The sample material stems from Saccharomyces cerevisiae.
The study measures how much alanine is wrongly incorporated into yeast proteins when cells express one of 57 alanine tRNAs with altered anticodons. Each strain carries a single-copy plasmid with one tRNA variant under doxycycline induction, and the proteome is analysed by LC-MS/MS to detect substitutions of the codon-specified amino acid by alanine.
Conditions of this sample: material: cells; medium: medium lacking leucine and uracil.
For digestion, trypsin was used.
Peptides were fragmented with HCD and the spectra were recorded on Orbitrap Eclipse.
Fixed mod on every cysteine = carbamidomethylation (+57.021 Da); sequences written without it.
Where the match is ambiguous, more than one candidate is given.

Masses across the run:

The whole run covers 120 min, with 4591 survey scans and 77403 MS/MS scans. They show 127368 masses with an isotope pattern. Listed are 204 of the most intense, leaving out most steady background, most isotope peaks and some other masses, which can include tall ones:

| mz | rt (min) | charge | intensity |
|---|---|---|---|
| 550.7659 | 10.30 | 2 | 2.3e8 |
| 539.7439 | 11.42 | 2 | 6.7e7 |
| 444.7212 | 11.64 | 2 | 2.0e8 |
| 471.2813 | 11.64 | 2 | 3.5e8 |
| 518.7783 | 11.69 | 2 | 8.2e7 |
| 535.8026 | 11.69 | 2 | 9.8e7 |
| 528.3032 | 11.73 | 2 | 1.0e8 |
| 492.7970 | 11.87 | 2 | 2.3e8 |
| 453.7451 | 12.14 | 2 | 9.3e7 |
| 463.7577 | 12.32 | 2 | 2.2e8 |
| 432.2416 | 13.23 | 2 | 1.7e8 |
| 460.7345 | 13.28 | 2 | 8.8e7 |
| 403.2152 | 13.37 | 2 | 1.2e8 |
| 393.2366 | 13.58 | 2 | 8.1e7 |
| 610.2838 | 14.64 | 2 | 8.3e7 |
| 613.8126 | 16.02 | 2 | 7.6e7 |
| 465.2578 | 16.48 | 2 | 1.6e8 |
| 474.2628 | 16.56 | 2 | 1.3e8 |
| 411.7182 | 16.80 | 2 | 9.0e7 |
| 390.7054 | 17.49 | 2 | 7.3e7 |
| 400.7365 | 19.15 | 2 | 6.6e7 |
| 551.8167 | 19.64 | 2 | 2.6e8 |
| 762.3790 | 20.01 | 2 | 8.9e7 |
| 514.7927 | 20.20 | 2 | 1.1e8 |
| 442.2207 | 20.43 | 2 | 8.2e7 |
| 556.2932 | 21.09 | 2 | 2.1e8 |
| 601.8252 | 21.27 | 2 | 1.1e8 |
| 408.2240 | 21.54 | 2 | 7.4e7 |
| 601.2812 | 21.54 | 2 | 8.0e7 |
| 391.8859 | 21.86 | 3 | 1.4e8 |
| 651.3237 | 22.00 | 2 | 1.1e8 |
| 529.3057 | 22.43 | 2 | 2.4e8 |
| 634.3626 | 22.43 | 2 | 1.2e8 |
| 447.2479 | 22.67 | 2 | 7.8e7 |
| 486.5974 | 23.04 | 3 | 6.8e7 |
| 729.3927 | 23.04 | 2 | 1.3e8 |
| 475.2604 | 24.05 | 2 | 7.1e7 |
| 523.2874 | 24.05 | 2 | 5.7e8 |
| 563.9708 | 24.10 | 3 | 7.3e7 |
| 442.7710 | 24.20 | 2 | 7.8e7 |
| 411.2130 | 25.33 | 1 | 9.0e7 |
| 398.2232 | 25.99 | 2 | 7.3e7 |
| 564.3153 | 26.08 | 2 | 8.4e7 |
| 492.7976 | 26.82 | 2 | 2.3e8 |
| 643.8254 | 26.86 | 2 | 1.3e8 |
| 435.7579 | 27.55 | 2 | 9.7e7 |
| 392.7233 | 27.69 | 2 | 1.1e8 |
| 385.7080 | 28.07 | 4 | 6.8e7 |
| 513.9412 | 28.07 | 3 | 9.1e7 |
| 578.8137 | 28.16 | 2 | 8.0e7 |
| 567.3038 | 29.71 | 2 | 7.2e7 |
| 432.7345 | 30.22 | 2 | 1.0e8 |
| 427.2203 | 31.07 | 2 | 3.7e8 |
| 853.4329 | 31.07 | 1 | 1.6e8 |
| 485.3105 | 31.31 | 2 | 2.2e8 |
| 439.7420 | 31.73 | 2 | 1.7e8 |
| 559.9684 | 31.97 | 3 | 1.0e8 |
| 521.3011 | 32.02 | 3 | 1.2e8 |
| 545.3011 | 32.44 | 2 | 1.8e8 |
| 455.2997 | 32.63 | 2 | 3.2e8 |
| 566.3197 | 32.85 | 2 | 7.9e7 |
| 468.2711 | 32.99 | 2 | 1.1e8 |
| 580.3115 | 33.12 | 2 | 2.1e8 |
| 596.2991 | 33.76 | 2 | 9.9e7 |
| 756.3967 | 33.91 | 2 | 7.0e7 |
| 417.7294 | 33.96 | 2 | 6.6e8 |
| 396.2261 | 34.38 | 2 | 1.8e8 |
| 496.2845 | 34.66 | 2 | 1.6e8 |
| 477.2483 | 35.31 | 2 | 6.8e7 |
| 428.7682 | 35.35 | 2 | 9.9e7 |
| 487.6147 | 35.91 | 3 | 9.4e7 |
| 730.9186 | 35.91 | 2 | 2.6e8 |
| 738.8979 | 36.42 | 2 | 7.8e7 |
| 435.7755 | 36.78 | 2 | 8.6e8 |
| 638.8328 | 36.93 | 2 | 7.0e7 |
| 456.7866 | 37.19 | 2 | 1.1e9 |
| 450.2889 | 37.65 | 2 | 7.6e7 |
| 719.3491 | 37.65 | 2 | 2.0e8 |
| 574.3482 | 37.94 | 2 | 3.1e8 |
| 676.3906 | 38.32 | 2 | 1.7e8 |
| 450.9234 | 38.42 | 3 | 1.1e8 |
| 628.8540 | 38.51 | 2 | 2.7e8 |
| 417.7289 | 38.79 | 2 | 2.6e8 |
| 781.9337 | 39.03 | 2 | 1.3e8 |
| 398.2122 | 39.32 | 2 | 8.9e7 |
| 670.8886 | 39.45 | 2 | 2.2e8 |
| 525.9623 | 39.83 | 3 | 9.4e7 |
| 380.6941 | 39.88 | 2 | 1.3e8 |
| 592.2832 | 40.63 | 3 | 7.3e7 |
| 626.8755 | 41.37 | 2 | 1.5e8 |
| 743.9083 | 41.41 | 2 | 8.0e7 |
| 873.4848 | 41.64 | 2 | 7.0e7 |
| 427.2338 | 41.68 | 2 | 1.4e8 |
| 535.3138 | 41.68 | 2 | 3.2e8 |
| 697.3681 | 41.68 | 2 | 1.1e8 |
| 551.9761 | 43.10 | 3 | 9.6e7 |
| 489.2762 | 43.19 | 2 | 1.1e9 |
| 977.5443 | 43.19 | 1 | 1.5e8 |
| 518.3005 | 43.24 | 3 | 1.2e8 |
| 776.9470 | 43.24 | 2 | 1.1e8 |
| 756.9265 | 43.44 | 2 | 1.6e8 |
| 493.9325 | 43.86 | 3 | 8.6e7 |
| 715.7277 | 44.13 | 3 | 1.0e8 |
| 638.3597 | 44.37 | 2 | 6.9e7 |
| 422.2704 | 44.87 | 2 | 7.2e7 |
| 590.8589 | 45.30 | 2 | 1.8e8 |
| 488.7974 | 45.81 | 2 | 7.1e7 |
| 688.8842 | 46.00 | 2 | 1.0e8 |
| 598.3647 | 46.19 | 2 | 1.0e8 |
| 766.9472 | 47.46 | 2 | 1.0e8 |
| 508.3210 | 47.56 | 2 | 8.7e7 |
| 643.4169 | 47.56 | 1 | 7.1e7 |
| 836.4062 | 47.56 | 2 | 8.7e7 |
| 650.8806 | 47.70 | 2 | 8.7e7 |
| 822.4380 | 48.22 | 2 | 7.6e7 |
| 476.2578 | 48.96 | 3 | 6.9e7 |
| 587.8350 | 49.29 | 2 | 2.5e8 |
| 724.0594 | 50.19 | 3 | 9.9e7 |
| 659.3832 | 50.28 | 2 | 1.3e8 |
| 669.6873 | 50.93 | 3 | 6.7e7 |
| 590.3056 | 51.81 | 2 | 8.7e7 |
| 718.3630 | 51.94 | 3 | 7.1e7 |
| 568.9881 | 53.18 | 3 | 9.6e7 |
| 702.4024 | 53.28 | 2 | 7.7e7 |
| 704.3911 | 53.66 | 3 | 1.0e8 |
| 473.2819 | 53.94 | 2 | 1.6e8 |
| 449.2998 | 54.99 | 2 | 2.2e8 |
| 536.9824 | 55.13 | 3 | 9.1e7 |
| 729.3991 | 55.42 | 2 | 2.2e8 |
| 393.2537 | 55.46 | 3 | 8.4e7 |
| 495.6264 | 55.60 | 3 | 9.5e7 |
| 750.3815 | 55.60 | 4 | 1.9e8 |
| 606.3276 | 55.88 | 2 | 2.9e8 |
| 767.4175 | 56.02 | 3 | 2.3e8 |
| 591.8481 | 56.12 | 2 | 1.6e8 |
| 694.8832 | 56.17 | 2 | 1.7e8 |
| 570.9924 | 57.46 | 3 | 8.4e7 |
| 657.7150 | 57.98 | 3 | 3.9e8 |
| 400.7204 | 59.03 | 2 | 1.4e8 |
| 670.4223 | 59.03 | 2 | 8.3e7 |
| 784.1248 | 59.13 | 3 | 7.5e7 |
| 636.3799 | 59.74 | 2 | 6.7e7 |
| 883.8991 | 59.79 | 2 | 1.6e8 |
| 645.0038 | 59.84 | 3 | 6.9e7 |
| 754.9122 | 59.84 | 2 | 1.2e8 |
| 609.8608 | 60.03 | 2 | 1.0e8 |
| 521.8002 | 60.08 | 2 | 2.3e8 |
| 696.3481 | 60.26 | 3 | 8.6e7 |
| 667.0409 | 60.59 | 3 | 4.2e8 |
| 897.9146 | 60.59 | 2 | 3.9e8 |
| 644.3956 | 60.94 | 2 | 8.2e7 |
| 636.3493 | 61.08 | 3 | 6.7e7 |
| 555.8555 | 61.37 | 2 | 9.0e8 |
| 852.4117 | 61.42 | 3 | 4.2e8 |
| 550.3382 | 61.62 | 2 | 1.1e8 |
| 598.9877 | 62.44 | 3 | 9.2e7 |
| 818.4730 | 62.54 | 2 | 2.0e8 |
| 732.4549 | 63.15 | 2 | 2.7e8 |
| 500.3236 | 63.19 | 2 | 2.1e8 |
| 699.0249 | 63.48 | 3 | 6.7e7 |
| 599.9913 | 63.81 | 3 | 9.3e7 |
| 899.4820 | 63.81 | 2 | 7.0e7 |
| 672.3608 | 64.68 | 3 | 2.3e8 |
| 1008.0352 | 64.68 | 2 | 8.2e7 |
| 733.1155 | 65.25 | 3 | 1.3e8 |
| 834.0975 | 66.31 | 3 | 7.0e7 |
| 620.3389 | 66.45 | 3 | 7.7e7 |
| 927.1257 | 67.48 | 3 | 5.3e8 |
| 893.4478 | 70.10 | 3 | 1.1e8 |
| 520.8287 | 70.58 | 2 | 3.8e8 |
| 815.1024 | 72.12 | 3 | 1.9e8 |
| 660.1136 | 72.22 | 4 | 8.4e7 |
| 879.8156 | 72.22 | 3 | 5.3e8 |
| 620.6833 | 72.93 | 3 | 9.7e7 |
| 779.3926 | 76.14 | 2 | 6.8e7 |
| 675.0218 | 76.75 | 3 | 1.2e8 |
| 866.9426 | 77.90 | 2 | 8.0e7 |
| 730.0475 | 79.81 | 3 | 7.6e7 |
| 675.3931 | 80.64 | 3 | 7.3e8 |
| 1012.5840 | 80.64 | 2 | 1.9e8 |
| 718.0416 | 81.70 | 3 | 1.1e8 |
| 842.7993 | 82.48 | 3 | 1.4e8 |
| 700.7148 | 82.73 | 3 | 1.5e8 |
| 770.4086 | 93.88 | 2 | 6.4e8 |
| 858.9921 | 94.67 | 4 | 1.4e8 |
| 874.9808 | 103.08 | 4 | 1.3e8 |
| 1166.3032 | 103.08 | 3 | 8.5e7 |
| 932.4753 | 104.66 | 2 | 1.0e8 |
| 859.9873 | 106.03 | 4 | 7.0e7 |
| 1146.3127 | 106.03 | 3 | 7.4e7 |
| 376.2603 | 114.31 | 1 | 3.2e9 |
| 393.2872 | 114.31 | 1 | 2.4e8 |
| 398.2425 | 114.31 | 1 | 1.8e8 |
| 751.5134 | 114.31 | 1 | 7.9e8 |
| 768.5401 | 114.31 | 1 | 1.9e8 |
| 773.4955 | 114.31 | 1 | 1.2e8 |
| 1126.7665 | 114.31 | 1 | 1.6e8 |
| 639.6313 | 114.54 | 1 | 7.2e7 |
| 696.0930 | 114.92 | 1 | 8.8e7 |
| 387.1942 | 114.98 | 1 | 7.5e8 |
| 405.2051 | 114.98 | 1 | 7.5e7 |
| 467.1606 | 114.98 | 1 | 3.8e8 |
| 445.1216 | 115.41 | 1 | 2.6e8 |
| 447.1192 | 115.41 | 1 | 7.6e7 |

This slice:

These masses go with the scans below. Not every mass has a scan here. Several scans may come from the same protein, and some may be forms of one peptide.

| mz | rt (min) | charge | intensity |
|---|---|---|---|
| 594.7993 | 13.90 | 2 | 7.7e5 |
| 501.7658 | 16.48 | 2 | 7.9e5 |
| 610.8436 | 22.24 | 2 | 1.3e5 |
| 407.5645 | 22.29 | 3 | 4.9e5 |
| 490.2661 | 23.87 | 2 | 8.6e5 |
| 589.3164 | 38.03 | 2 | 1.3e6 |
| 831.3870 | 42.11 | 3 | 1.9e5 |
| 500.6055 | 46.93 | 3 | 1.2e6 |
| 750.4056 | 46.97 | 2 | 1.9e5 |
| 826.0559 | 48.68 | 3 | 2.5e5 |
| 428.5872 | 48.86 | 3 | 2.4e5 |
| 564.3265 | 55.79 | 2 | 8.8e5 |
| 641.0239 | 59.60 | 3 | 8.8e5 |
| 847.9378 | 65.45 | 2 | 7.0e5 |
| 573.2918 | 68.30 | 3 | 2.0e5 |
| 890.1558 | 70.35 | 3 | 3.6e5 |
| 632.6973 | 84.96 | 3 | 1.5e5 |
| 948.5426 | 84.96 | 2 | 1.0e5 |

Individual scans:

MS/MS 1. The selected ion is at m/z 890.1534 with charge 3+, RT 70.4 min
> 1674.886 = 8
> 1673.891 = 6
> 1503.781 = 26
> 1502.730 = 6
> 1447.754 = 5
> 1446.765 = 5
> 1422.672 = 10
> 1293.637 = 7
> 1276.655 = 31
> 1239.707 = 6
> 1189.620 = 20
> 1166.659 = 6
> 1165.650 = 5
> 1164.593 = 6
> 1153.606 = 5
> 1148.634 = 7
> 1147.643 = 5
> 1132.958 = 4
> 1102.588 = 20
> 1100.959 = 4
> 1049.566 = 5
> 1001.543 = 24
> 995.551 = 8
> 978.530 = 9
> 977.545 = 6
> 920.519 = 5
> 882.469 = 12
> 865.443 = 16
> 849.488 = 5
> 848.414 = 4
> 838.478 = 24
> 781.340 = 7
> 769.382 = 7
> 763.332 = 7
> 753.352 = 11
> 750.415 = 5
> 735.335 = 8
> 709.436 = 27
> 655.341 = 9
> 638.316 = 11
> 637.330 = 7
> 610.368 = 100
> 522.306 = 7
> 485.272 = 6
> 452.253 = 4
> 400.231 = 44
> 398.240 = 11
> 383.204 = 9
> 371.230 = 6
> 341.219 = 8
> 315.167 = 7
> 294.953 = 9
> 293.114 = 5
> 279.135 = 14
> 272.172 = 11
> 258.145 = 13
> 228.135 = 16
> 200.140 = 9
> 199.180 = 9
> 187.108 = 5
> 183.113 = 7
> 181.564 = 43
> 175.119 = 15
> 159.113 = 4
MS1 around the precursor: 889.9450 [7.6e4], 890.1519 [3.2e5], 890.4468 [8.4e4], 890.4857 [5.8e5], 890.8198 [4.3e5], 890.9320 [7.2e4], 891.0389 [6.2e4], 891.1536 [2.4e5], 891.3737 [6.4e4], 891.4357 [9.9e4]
Putative peptide: QVIENANLLK(ac)GK(ac)SSTYEVPLPQR
Posterior probability: 0.90
Lower-ranked matches: none
Annotated peaks: 610.368 y5, 400.231 y3, 1276.655 y11, 709.436 y6, 1503.781 y13, 1001.543 y8, 838.478 y7, 1189.620 y10, 1102.588 y9, 865.443 b8-NH3, 228.135 b2, 175.119 y1, 258.145 int. K(ac)S, 882.469 b8, 638.316 b6-NH3, 398.240 int. K(ac)GK(ac), 655.341 b6, 978.530 b9-NH3, 200.140 a2, 383.204 y3-NH3, 1674.886 y14 isotope, 995.551 b9, 341.219 b3, 315.167 int. GK(ac)S, 1148.634 b10-NH3, 637.330 b6-H2O, 769.382 b7, 977.545 b9-H2O, 1166.659 b10 isotope, 1673.891 y14, 485.272 int. K(ac)GK(ac)S, 1165.650 b10, 293.114 int. YE, 1446.765 y12, 1147.643 b10-H2O, 452.253 b4-H2O

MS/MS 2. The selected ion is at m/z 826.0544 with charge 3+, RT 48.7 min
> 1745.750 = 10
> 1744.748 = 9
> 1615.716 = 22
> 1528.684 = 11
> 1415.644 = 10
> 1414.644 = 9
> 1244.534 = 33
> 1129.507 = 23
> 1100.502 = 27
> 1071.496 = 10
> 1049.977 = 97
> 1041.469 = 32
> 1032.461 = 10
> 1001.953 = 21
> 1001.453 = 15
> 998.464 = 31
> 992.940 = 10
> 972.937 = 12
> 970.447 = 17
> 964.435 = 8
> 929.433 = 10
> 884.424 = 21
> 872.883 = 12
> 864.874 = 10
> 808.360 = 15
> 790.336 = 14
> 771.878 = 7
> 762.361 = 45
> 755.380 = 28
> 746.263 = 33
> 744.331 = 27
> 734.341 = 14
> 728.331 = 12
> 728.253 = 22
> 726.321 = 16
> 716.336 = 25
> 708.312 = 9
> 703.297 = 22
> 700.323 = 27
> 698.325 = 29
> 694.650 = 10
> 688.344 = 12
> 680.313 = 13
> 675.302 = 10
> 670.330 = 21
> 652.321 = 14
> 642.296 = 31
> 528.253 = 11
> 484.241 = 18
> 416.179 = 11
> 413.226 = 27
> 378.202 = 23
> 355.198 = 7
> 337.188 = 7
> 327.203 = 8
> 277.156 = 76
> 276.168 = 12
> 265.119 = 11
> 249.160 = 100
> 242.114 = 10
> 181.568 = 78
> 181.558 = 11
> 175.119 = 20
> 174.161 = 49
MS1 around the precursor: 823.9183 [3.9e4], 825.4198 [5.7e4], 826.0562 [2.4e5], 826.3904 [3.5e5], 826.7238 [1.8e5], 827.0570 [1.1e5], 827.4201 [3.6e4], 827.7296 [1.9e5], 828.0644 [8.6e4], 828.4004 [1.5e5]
Putative peptide: IYTPGSLESNK(ac)DMNELNDHTR
Posterior probability: 0.99
Lower-ranked matches: none
Annotated peaks: 249.160 a2, 1049.977 y18^2+, 277.156 b2, 1244.534 y10, 1041.469 y18-NH3^2+, 998.464 y8, 642.296 y5, 755.380 y6, 700.323 y18^3+, 1100.502 y19^2+, 413.226 y3, 1129.507 y9, 378.202 b3, 1615.716 y13, 1001.953 y17^2+ isotope, 884.424 y7, 175.119 y1, 484.241 int. PGSLE, 1001.453 y17^2+, 808.360 y13^2+, 972.937 y16^2+, 276.168 y2, 872.883 y14^2+, 1528.684 y12, 528.253 y4, 265.119 int. YT, 992.940 y17-NH3^2+, 1745.750 y14 isotope, 1032.461 b18^2+, 1415.644 y11 isotope, 242.114 int. PGS, 929.433 y15^2+, 1744.748 y14, 1414.644 y11, 964.435 y16-NH3^2+, 355.198 int. PGSL

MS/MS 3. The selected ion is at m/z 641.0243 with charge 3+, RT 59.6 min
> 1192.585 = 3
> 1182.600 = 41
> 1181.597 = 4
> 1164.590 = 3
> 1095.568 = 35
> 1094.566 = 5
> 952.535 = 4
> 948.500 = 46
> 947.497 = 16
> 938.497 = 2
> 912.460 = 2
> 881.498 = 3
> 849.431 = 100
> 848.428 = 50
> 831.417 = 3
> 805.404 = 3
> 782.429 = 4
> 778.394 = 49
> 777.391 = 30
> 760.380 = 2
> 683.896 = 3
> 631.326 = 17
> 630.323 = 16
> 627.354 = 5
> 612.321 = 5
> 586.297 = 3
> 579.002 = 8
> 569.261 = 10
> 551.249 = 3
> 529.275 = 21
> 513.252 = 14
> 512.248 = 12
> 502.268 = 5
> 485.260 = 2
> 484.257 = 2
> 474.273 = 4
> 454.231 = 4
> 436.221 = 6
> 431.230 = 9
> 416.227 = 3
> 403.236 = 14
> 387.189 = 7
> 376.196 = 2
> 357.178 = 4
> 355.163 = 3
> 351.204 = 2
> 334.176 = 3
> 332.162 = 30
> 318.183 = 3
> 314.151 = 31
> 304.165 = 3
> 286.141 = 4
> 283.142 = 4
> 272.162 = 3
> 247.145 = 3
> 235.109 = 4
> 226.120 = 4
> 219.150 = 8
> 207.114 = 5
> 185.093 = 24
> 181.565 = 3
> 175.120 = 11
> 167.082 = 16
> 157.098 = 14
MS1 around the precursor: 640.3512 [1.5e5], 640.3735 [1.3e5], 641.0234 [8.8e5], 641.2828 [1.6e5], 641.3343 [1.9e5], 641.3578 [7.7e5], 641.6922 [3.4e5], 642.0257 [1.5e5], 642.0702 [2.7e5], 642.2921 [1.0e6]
Putative peptide: DAPTK(ac)ISTLAVK(ac)VHGGSR
Posterior probability: 0.35
Lower-ranked matches: none
Annotated peaks: 513.252 y5, 175.120 y1, 579.002 y16^3+, 612.321 y6, 627.354 y12^2+, 782.429 y7, 952.535 y9, 683.896 y13^2+, 881.498 y8, 376.196 y4

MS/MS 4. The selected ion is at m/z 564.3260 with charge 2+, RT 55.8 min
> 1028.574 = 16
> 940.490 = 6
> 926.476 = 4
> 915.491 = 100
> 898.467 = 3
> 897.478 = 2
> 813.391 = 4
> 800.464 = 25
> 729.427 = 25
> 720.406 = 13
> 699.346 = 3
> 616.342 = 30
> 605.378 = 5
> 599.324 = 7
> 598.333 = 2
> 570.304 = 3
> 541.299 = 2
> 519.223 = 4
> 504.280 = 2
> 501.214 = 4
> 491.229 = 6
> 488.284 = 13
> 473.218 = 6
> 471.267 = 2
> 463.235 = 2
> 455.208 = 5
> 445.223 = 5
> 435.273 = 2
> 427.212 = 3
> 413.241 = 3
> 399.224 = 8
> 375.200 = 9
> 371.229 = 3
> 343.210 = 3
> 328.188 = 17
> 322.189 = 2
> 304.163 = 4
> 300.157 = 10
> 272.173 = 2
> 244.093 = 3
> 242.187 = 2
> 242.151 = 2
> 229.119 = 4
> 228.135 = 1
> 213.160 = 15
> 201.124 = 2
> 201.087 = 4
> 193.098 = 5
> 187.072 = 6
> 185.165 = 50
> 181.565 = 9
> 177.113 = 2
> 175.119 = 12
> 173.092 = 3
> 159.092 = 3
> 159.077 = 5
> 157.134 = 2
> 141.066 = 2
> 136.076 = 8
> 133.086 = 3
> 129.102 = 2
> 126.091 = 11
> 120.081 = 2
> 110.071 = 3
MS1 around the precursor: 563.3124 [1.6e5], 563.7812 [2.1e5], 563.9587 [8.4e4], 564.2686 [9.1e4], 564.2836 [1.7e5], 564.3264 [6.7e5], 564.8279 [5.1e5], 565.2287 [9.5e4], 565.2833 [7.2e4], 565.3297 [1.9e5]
Putative peptide: VLDALQLAER
Posterior probability: 0.99
Lower-ranked matches: none
Annotated peaks: 915.491 y8, 185.165 a2, 616.342 y5, 800.464 y7, 729.427 y6, 328.188 b3, 1028.574 y9, 213.160 b2, 488.284 y4, 175.119 y1, 300.157 int. LDA, 375.200 y3, 399.224 b4, 187.072 int. DA, 159.077 int. DA-CO, 201.087 int. AE, 229.119 int. LD, 304.163 y2, 898.467 y8-NH3, 413.241 int. LDAL, 173.092 int. AE-CO, 371.229 a4, 201.124 int. LD-CO, 242.151 int. LQ, 897.478 y8-H2O, 598.333 y5-H2O

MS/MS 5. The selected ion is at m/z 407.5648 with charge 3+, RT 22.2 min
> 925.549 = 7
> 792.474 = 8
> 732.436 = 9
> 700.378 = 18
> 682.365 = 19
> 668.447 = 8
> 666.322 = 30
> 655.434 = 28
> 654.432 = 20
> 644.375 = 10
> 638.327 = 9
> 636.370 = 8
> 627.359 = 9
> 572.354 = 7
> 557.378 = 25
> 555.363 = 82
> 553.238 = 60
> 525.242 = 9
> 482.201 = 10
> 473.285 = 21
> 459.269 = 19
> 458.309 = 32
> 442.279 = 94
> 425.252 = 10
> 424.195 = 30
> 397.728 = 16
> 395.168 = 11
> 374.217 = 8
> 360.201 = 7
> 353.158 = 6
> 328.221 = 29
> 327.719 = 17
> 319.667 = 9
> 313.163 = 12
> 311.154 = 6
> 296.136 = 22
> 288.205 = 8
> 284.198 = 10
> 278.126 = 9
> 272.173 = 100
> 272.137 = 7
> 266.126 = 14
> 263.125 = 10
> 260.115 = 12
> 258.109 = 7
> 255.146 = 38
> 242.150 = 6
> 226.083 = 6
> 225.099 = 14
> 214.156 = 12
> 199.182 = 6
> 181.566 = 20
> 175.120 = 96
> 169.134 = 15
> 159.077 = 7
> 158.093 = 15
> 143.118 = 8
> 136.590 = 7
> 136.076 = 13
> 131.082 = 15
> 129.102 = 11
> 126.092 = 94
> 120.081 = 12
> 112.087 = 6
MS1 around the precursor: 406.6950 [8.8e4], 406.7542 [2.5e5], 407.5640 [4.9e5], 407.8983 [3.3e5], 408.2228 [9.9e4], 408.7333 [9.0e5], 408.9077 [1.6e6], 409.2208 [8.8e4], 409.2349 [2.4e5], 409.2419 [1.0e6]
Putative peptide: ASHQELIK(ac)PR
Posterior probability: 0.99
Lower-ranked matches: none
Annotated peaks: 272.173 y2, 175.120 y1, 442.279 y3, 126.092 imm(K(ac)-NH3), 555.363 y4, 553.238 b5, 255.146 y2-NH3, 424.195 b4, 666.322 b6, 296.136 b3, 131.082 a2, 158.093 y1-NH3, 266.126 int. HQ, 225.099 int. SH, 395.168 int. HQE, 425.252 y3-NH3, 284.198 int. IK(ac), 482.201 int. SHQE, 278.126 b3-H2O, 638.327 a6, 525.242 a5, 668.447 y5, 143.118 imm(K(ac)), 136.590 y2^2+, 159.077 b2, 258.109 int. QE, 925.549 y7, 353.158 int. SHQ, 112.087 imm(R-NH3)

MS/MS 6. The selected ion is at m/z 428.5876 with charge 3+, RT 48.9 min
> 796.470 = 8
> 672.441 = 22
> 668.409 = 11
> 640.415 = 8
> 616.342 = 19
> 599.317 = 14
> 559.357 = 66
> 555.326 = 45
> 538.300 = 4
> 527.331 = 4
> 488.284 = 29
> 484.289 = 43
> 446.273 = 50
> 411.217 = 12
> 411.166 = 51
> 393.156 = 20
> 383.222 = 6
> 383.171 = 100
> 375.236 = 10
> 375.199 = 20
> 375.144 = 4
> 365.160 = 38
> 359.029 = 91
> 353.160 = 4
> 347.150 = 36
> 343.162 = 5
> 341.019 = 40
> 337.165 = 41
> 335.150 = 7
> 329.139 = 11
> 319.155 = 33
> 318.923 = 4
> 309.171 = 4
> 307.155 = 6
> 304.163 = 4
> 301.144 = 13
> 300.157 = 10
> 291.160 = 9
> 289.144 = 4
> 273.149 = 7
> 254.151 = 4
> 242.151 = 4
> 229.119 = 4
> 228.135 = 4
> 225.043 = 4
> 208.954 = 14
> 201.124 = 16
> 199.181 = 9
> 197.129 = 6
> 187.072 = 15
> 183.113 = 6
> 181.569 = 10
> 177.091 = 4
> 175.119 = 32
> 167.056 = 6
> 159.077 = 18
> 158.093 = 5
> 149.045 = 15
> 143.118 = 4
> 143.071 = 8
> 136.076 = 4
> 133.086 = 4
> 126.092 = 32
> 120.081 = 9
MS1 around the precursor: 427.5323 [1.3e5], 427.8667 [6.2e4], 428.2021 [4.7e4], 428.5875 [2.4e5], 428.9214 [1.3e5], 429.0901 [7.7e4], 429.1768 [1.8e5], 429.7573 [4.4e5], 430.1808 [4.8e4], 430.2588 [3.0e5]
Against scan 4, the neutral mass is about 156.10 Da heavier. Recurring here: scan 4's y1, y2, y3, y4 and y5. Moved by the same mass: that scan's b3 to 484.289 (b4 here), b4 to 555.326 (b5 here).
Putative peptide: RVLDALQLAER
Posterior probability: 0.99
Lower-ranked matches: none
Annotated peaks: 446.273 b8-H2O^2+, 555.326 b5, 484.289 b4, 175.119 y1, 488.284 y4, 375.199 y3, 616.342 y5, 599.317 y5-NH3, 668.409 b6, 300.157 int. LDA, 120.081 b2-NH3^2+, 640.415 a6, 796.470 b7, 158.093 y1-NH3, 527.331 a5, 538.300 b5-NH3, 304.163 y2

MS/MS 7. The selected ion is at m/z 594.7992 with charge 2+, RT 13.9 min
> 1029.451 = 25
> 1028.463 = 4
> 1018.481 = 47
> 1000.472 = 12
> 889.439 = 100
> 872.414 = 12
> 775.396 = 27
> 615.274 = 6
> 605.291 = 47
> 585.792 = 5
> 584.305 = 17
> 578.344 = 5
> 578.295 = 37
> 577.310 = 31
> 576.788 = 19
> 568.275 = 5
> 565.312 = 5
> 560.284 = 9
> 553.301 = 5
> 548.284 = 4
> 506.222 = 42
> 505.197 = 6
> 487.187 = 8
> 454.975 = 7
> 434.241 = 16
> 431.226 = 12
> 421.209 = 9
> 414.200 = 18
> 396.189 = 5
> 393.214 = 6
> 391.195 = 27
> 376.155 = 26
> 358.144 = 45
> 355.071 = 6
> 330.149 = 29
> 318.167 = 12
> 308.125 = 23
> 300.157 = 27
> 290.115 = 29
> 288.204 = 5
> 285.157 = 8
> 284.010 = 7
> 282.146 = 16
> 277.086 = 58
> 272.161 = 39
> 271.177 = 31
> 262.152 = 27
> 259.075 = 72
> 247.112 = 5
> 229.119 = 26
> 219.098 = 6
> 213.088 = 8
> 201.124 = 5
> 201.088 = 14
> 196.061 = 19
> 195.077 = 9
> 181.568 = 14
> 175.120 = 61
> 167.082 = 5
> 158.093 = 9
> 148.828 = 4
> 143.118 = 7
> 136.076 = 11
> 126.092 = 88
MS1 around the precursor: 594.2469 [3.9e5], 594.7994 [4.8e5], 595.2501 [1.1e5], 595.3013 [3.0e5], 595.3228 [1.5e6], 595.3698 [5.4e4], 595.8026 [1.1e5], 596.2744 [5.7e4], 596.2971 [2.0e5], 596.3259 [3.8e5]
Putative peptide: K(ac)ENK(ac)VDESR
Posterior probability: 0.90
Lower-ranked matches: none
Annotated peaks: 889.439 y7, 126.092 imm(K(ac)-NH3), 175.120 y1, 605.291 y5, 1018.481 y8, 506.222 y4, 272.161 a2, 300.157 b2, 775.396 y6, 391.195 y3, 262.152 y2, 414.200 b3, 584.305 b4, 282.146 b2-H2O, 1000.472 y8-H2O, 872.414 y7-NH3, 158.093 y1-NH3, 285.157 int. NK(ac), 143.118 a1, 396.189 b3-H2O, 585.792 precursor-H2O^2+

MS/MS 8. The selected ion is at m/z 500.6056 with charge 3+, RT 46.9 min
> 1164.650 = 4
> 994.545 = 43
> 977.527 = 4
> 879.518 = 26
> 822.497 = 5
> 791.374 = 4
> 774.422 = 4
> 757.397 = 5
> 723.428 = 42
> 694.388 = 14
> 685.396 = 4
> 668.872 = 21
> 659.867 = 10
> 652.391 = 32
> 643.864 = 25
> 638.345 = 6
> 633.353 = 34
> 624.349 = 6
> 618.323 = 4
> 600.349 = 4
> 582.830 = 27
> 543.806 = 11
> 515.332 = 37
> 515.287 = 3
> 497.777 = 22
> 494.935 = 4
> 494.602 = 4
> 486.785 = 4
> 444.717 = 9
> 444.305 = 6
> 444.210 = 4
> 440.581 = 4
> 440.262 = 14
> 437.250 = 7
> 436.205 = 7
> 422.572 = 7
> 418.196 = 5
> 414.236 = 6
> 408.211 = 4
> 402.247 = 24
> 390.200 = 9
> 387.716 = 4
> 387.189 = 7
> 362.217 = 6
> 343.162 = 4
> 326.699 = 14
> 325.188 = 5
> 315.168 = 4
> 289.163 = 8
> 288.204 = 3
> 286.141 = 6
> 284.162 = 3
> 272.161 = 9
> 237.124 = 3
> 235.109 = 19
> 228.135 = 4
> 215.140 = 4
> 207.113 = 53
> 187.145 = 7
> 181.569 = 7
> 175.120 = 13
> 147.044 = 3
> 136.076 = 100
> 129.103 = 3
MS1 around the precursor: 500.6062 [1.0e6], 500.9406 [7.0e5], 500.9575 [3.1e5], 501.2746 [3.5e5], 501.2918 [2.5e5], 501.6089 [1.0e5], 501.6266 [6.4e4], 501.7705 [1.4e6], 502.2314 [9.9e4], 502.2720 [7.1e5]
Putative peptide: YATK(ac)DGVAHLLNR
Posterior probability: 0.99
Lower-ranked matches: none
Annotated peaks: 136.076 imm(Y), 207.113 a2, 994.545 y9, 723.428 y6, 515.332 y4, 633.353 y11^2+, 652.391 y5, 582.830 y10^2+, 879.518 y8, 402.247 y3, 497.777 y9^2+, 668.872 y12^2+, 235.109 b2, 440.262 y8^2+, 326.699 y5^2+, 175.120 y1, 659.867 y12-H2O^2+, 272.161 int. TK(ac), 289.163 y2, 422.572 y11^3+, 387.189 int. TK(ac)D, 362.217 y6^2+, 286.141 int. K(ac)D, 624.349 y11-H2O^2+, 822.497 y7, 494.935 precursor-NH3^3+, 343.162 int. K(ac)DG, 494.602 precursor-H2O^3+, 228.135 int. LN, 977.527 y9-NH3, 444.210 int. TK(ac)DG, 1164.650 y10

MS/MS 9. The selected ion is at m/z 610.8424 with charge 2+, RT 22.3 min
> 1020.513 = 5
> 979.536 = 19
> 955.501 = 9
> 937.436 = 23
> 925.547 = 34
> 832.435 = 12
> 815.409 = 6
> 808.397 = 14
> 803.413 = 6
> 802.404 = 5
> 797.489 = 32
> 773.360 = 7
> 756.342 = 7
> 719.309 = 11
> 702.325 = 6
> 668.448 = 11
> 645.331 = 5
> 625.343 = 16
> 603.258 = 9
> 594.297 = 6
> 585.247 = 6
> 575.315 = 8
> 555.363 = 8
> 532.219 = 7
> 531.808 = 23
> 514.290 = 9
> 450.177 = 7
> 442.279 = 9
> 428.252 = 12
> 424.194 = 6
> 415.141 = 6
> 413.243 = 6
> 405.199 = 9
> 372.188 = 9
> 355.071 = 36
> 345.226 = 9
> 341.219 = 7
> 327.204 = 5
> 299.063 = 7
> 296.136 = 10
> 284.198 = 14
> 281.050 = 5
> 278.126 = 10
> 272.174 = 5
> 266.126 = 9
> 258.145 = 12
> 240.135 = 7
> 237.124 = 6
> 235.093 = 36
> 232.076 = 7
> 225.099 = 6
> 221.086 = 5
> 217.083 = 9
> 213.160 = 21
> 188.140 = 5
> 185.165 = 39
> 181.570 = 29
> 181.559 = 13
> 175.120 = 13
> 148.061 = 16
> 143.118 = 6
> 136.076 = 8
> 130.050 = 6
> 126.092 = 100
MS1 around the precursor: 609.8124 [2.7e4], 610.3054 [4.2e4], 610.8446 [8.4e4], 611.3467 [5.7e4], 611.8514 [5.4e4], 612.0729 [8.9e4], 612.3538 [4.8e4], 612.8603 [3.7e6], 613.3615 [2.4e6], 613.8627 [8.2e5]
The same neutral mass as scan 5, at another charge and at about the same time. Shared peaks include scan 5's b3, b4, y1, y2, y3, y4, y5 and y7.
Putative peptide: ASHQELIK(ac)PR
Posterior probability: 0.99
Lower-ranked matches: none
Annotated peaks: 126.092 imm(K(ac)-NH3), 925.547 y7, 797.489 y6, 531.808 y8^2+, 175.120 y1, 668.448 y5, 296.136 b3, 278.126 b3-H2O, 442.279 y3, 555.363 y4, 424.194 b4, 143.118 imm(K(ac)), 272.174 y2

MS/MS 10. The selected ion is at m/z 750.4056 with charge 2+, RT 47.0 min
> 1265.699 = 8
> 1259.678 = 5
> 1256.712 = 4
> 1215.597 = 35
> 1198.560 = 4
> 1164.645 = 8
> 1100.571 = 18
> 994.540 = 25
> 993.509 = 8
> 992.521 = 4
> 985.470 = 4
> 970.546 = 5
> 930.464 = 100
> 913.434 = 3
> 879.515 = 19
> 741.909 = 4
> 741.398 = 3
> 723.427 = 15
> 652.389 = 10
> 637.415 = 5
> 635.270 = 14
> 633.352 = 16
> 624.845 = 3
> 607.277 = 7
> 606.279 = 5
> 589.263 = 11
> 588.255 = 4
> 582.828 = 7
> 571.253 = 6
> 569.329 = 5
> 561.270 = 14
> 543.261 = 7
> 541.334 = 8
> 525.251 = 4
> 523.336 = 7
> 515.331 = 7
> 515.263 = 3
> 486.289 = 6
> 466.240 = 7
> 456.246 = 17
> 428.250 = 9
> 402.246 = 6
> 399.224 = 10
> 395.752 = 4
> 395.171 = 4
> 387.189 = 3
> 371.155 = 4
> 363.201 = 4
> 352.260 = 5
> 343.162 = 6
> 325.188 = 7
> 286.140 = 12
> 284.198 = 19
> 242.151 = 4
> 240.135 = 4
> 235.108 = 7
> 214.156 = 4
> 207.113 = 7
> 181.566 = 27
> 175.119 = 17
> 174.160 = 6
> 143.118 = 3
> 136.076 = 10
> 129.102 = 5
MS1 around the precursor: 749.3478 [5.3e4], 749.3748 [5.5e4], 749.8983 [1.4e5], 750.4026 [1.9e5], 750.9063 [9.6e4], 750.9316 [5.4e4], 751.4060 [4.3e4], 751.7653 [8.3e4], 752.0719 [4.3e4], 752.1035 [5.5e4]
Same neutral mass as scan 8, in a different charge state and at about the same time. The peaks in common include scan 8's y4, y5, y6, y8, y9, y10, y10^2+ and y11^2+.
Putative peptide: YATK(ac)DGVAHLLNR
Posterior probability: 0.99
Lower-ranked matches: none
Annotated peaks: 994.540 y9, 879.515 y8, 175.119 y1, 633.352 y11^2+, 723.427 y6, 136.076 imm(Y), 652.389 y5, 1164.645 y10, 1265.699 y11, 515.331 y4, 207.113 a2, 235.108 b2, 582.828 y10^2+, 343.162 int. K(ac)DG, 402.246 y3, 985.470 b9, 387.189 int. TK(ac)D, 741.398 precursor-H2O^2+, 624.845 y11-NH3^2+, 143.118 imm(K(ac))

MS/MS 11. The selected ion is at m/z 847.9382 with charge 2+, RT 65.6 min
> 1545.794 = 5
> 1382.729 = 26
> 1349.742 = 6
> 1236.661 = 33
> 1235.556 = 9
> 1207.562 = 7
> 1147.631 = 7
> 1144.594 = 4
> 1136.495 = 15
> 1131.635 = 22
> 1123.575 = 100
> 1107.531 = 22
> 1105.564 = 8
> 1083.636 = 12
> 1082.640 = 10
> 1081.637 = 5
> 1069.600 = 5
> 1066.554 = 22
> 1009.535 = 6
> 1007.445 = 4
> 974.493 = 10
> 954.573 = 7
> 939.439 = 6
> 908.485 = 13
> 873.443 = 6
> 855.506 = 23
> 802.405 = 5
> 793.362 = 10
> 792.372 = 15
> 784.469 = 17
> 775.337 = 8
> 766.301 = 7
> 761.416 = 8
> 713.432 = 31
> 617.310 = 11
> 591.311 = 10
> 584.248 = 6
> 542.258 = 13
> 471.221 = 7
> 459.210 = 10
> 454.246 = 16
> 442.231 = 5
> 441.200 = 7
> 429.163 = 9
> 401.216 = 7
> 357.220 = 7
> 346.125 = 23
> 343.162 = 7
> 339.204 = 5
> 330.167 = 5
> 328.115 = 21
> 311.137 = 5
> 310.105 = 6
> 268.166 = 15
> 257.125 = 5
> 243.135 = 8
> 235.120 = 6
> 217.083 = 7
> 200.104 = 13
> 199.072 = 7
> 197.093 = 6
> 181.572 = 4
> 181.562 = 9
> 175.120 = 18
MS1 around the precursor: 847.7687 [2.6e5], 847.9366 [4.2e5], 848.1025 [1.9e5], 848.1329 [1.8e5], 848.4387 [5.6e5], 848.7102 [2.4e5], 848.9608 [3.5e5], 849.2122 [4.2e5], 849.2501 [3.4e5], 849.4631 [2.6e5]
Putative peptide: ESELLGGTFK(ac)STLDR
Posterior probability: 0.99
Lower-ranked matches: none
Annotated peaks: 1123.575 y10, 1236.661 y11, 346.125 b3, 1066.554 y9, 328.115 b3-H2O, 175.120 y1, 908.485 y7, 459.210 b4, 591.311 y5, 1105.564 y10-H2O, 761.416 y6, 441.200 b4-H2O, 199.072 b2-H2O, 217.083 b2, 1349.742 y12, 1009.535 y8, 330.167 int. SEL

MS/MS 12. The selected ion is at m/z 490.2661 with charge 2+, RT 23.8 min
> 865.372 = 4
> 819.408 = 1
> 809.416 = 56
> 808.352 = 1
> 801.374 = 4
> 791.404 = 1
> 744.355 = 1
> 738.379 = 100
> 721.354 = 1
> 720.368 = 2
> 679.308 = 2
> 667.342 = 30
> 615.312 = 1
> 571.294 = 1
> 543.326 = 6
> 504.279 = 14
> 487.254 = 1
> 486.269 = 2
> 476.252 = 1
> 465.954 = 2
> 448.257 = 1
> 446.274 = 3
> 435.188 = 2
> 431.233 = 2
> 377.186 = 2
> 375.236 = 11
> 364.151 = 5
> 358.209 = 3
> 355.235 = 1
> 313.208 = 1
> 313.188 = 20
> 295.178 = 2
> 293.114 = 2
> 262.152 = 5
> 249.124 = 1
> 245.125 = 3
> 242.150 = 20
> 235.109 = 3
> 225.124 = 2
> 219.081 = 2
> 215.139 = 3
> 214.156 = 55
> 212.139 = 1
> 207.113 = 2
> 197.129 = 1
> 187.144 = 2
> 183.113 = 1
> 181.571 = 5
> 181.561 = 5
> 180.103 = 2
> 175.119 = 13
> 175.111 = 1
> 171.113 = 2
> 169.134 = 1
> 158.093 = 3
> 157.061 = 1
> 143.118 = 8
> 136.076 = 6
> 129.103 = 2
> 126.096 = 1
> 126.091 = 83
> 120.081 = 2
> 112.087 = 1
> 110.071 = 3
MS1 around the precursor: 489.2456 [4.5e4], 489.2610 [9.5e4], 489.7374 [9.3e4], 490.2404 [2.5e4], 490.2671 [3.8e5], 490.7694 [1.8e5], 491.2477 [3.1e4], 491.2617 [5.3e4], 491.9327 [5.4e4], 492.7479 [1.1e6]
Putative peptide: K(ac)AAYEISR
Posterior probability: 0.98
Lower-ranked matches: none
Annotated peaks: 738.379 y6, 126.091 imm(K(ac)-NH3), 809.416 y7, 214.156 a2, 667.342 y5, 313.188 b3, 242.150 b2, 504.279 y4, 175.119 y1, 375.236 y3, 143.118 a1, 136.076 imm(Y), 364.151 int. AYE, 262.152 y2, 245.125 y2-NH3, 158.093 y1-NH3, 235.109 int. AY, 358.209 y3-NH3, 225.124 b2-NH3, 435.188 int. AAYE, 293.114 int. YE, 207.113 int. AY-CO, 486.269 y4-H2O, 720.368 y6-H2O, 295.178 b3-H2O, 791.404 y7-H2O, 721.354 y6-NH3, 476.252 b4, 112.087 imm(R-NH3), 448.257 a4, 487.254 y4-NH3

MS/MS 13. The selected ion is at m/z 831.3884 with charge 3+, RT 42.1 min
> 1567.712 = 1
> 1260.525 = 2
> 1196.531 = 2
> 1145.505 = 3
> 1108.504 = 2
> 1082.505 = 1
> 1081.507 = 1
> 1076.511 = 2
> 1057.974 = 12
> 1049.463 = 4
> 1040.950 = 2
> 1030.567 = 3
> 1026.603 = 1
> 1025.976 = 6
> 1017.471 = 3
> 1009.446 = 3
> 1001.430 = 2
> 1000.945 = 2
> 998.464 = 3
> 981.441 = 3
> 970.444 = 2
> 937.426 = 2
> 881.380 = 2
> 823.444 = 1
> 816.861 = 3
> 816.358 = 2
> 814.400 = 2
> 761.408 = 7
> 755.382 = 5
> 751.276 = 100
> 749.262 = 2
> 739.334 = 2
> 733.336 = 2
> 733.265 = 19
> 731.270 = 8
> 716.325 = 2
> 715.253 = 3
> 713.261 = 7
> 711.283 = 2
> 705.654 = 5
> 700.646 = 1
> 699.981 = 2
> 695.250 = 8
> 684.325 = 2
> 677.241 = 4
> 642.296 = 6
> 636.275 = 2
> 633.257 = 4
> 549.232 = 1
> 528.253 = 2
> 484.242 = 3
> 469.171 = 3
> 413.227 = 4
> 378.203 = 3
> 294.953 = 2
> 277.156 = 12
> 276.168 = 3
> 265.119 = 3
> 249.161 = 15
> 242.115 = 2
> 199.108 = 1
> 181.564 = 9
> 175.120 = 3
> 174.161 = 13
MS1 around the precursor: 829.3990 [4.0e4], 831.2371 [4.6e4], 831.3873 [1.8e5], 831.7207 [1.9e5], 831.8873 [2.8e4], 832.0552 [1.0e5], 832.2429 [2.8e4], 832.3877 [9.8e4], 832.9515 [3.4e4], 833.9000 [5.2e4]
Compared with scan 2, the neutral mass is about 16.00 Da heavier. Shared peaks include that scan's b3, y1, y2, y3, y4, y5, y6 and y8. Moved by the same mass, divided by the ion's charge: scan 2's y9 to 1145.505, y10 to 1260.525, y13^2+ to 816.358, y15^2+ to 937.426, y17^2+ to 1009.446.
Putative peptide: IYTPGSLESNK(ac)DM(ox)NELNDHTR
Posterior probability: 0.99
Lower-ranked matches: none
Annotated peaks: 249.161 a2, 1057.974 y18^2+, 277.156 b2, 1025.976 y18-CH4SO^2+, 642.296 y5, 705.654 y18^3+, 755.382 y6, 413.227 y3, 1049.463 y18-NH3^2+, 175.120 y1, 816.861 y13^2+ isotope, 1009.446 y17^2+, 981.441 y8-NH3, 276.168 y2, 484.242 int. PGSLE, 378.203 b3, 998.464 y8, 1145.505 y9, 528.253 y4, 816.358 y13^2+, 1196.531 y10-CH4SO, 1108.504 y19^2+, 1000.945 y17-NH3^2+, 1260.525 y10, 739.334 b13-NH3^2+, 242.115 int. PGS, 937.426 y15^2+, 1082.505 y9-CH4SO isotope, 1081.507 y9-CH4SO, 1567.712 y13-CH4SO

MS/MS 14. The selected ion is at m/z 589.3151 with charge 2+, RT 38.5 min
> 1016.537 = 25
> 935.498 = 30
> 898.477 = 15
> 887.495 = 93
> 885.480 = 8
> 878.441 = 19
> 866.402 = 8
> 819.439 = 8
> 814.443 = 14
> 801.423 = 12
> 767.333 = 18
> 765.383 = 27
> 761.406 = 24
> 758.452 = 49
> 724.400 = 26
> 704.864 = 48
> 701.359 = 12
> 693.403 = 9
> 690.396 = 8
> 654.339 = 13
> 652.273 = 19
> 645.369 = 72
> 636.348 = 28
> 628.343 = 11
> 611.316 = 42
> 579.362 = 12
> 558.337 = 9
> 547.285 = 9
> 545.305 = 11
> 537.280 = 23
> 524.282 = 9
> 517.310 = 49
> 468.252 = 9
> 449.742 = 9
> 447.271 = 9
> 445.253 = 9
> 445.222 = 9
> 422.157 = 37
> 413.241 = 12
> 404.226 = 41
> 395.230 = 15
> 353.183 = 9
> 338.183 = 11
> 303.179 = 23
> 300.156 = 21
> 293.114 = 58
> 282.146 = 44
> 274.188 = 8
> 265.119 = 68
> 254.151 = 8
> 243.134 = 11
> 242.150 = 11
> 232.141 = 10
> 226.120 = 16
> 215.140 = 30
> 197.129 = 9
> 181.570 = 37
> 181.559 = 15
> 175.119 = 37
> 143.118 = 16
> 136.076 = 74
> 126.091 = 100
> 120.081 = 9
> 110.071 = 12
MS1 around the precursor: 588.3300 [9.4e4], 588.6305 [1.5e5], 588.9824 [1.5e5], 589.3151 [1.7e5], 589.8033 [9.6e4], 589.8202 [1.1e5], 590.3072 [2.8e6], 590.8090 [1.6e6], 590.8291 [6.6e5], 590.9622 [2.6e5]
Putative peptide: LEK(ac)EVSFQR
Posterior probability: 0.99
Lower-ranked matches: none
Annotated peaks: 126.091 imm(K(ac)-NH3), 175.119 y1, 215.140 a2, 935.498 y7, 636.348 y5, 537.280 y4, 303.179 y2, 143.118 imm(K(ac)), 395.230 b3-H2O, 413.241 b3, 243.134 b2, 120.081 imm(F), 468.252 y7^2+
Probably co-isolated: YEELQITAGR [z=2] - 232.141 y2, 293.114 b2, 404.226 y4, 422.157 b3, 517.310 y5, 645.369 y6, 758.452 y7, 887.495 y8, 1016.537 y9

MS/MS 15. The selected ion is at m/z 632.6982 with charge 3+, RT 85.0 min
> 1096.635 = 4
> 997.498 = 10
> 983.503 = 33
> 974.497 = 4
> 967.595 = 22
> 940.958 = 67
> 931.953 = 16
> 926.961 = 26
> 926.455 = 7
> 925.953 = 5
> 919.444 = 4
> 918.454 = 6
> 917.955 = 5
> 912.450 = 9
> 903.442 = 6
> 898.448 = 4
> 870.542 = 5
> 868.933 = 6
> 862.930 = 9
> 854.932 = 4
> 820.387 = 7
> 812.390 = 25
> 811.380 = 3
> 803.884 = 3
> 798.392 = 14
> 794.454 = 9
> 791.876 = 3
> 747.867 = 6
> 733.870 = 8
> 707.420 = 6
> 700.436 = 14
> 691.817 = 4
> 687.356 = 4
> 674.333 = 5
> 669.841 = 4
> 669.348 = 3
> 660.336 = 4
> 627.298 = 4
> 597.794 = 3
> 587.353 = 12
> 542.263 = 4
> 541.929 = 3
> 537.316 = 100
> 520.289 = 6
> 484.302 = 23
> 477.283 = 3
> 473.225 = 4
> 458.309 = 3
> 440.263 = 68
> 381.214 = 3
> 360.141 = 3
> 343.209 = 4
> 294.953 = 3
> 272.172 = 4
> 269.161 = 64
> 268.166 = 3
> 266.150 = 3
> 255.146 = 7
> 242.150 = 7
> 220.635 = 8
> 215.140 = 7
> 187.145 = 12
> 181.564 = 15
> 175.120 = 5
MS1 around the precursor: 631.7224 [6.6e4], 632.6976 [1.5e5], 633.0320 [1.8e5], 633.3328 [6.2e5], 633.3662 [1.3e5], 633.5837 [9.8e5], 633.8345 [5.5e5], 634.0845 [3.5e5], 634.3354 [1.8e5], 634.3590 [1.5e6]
Putative peptide: TLLTEEIEPK(ac)LEK(ac)LR
Posterior probability: 0.90
Lower-ranked matches: none
Annotated peaks: 484.302 y7^2+, 967.595 y7, 700.436 y5, 187.145 a2, 587.353 y4, 215.140 b2, 175.120 y1, 870.542 y6, 687.356 b6, 1096.635 y8, 458.309 y3, 669.348 b6-H2O

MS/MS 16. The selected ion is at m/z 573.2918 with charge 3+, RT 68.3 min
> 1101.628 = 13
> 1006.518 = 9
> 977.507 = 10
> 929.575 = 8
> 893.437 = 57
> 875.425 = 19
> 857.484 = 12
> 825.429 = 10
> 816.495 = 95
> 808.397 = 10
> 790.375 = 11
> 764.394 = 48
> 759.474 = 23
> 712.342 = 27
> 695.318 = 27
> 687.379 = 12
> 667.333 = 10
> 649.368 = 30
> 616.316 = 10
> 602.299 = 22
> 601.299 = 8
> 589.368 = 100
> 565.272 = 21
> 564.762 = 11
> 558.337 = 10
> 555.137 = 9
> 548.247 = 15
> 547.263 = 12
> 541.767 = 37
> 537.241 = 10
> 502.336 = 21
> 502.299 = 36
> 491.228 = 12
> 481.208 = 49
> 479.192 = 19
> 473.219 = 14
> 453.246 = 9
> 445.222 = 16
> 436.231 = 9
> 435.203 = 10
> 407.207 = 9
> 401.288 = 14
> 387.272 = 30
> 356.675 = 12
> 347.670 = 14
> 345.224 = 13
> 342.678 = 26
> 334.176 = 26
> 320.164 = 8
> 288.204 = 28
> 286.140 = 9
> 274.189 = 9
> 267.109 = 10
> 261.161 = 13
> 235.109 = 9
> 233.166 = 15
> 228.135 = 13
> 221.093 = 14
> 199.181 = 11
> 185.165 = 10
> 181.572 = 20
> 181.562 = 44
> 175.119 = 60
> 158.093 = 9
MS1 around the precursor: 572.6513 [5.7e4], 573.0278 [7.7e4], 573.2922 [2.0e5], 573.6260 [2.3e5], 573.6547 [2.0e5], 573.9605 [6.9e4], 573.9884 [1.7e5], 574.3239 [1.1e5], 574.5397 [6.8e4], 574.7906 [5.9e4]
Putative peptide: QK(ac)HEFLEDFDLVR
Posterior probability: 0.95
Lower-ranked matches: none
Annotated peaks: 175.119 y1, 893.437 y7, 764.394 y6, 502.299 y4, 649.368 y5, 387.272 y3, 712.342 b5, 695.318 b5-NH3, 565.272 b4, 875.425 y7-H2O, 548.247 b4-NH3, 347.670 b5-H2O^2+, 356.675 b5^2+, 547.263 b4-H2O, 825.429 b6, 808.397 b6-NH3, 158.093 y1-NH3, 274.189 y2, 1006.518 y8, 436.231 b3

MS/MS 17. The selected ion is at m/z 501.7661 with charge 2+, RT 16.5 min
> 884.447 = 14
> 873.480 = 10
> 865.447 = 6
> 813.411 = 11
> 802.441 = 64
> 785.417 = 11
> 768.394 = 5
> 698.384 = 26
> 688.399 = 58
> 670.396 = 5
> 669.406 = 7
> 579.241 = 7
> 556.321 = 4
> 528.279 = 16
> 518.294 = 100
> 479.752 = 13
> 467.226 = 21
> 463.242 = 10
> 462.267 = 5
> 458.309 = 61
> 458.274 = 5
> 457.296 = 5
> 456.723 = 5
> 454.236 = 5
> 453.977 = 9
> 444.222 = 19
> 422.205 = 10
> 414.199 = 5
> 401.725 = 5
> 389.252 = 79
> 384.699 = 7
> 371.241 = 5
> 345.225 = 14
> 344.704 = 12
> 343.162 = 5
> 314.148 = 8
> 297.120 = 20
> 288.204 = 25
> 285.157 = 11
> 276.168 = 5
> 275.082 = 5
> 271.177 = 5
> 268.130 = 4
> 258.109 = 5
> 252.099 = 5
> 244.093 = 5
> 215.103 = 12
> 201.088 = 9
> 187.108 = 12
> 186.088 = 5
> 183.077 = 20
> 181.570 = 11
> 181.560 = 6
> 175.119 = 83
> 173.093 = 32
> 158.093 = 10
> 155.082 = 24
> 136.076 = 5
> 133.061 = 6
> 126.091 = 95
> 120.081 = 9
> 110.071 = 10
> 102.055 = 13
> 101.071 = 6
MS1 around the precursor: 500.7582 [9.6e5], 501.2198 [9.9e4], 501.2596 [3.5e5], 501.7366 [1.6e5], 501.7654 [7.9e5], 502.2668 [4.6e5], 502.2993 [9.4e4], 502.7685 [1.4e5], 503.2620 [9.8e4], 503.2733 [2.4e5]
Putative peptide: EANK(ac)ETLR
Posterior probability: 0.99
Lower-ranked matches: none
Annotated peaks: 518.294 y4, 126.091 imm(K(ac)-NH3), 175.119 y1, 389.252 y3, 802.441 y6, 688.399 y5, 173.093 a2, 288.204 y2, 467.226 b4-H2O, 297.120 b3-H2O, 183.077 b2-H2O, 102.055 a1, 344.704 y5^2+, 285.157 int. NK(ac), 785.417 y6-NH3, 873.480 y7, 158.093 y1-NH3, 201.088 b2, 414.199 int. NK(ac)E, 670.396 y5-H2O, 271.177 y2-NH3, 401.725 y6^2+, 371.241 y3-H2O, 186.088 int. AN

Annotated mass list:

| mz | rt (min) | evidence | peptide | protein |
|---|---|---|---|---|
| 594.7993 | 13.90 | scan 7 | K(ac)ENK(ac)VDESR | UTP14 |
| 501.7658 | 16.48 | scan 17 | EANK(ac)ETLR | UTP14 |
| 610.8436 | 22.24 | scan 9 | ASHQELIK(ac)PR | UTP14 |
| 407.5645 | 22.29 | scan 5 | ASHQELIK(ac)PR | UTP14 |
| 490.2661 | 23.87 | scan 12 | K(ac)AAYEISR | UTP14 |
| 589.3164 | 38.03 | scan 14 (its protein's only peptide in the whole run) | LEK(ac)EVSFQR | SLP1 (rests on one peptide) |
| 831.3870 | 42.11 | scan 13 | IYTPGSLESNK(ac)DM(ox)NELNDHTR | UTP14 |
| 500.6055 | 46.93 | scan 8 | YATK(ac)DGVAHLLNR | QCR2 |
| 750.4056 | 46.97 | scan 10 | YATK(ac)DGVAHLLNR | QCR2 |
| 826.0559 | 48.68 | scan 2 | IYTPGSLESNK(ac)DMNELNDHTR | UTP14 |
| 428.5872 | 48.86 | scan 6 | RVLDALQLAER | UTP14 |
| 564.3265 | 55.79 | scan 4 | VLDALQLAER | UTP14 |
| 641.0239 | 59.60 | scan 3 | DAPTK(ac)ISTLAVK(ac)VHGGSR (only a guess) | QCR2, if the peptide is right |
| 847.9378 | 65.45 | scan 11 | ESELLGGTFK(ac)STLDR | QCR2 |
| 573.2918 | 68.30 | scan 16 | QK(ac)HEFLEDFDLVR | SMC2 |
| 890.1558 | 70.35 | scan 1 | QVIENANLLK(ac)GK(ac)SSTYEVPLPQR | UTP14 |
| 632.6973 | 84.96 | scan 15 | TLLTEEIEPK(ac)LEK(ac)LR | SMC2 |
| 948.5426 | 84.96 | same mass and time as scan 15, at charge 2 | TLLTEEIEPK(ac)LEK(ac)LR | SMC2 |

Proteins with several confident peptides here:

- Scans 1, 2, 4, 5, 6, 7, 9, 12, 13 and 17: 8 peptides of U3 small nucleolar RNA-associated protein 14 (UTP14, Q04500). These scans cover residues 15-25, 255-277, 285-292, 539-546, 580-609 and 873-882 of its 899 residues.
- Scans 8, 10 and 11: 2 peptides of Cytochrome b-c1 complex subunit 2, mitochondrial (QCR2, P07257). These scans cover residues 41-53 and 70-84 of its 368 residues. Scan 3 may belong here too.
- Scans 15 and 16: 2 peptides of Structural maintenance of chromosomes protein 2 (SMC2, P38989). These scans cover residues 197-211 and 938-950 of its 1170 residues.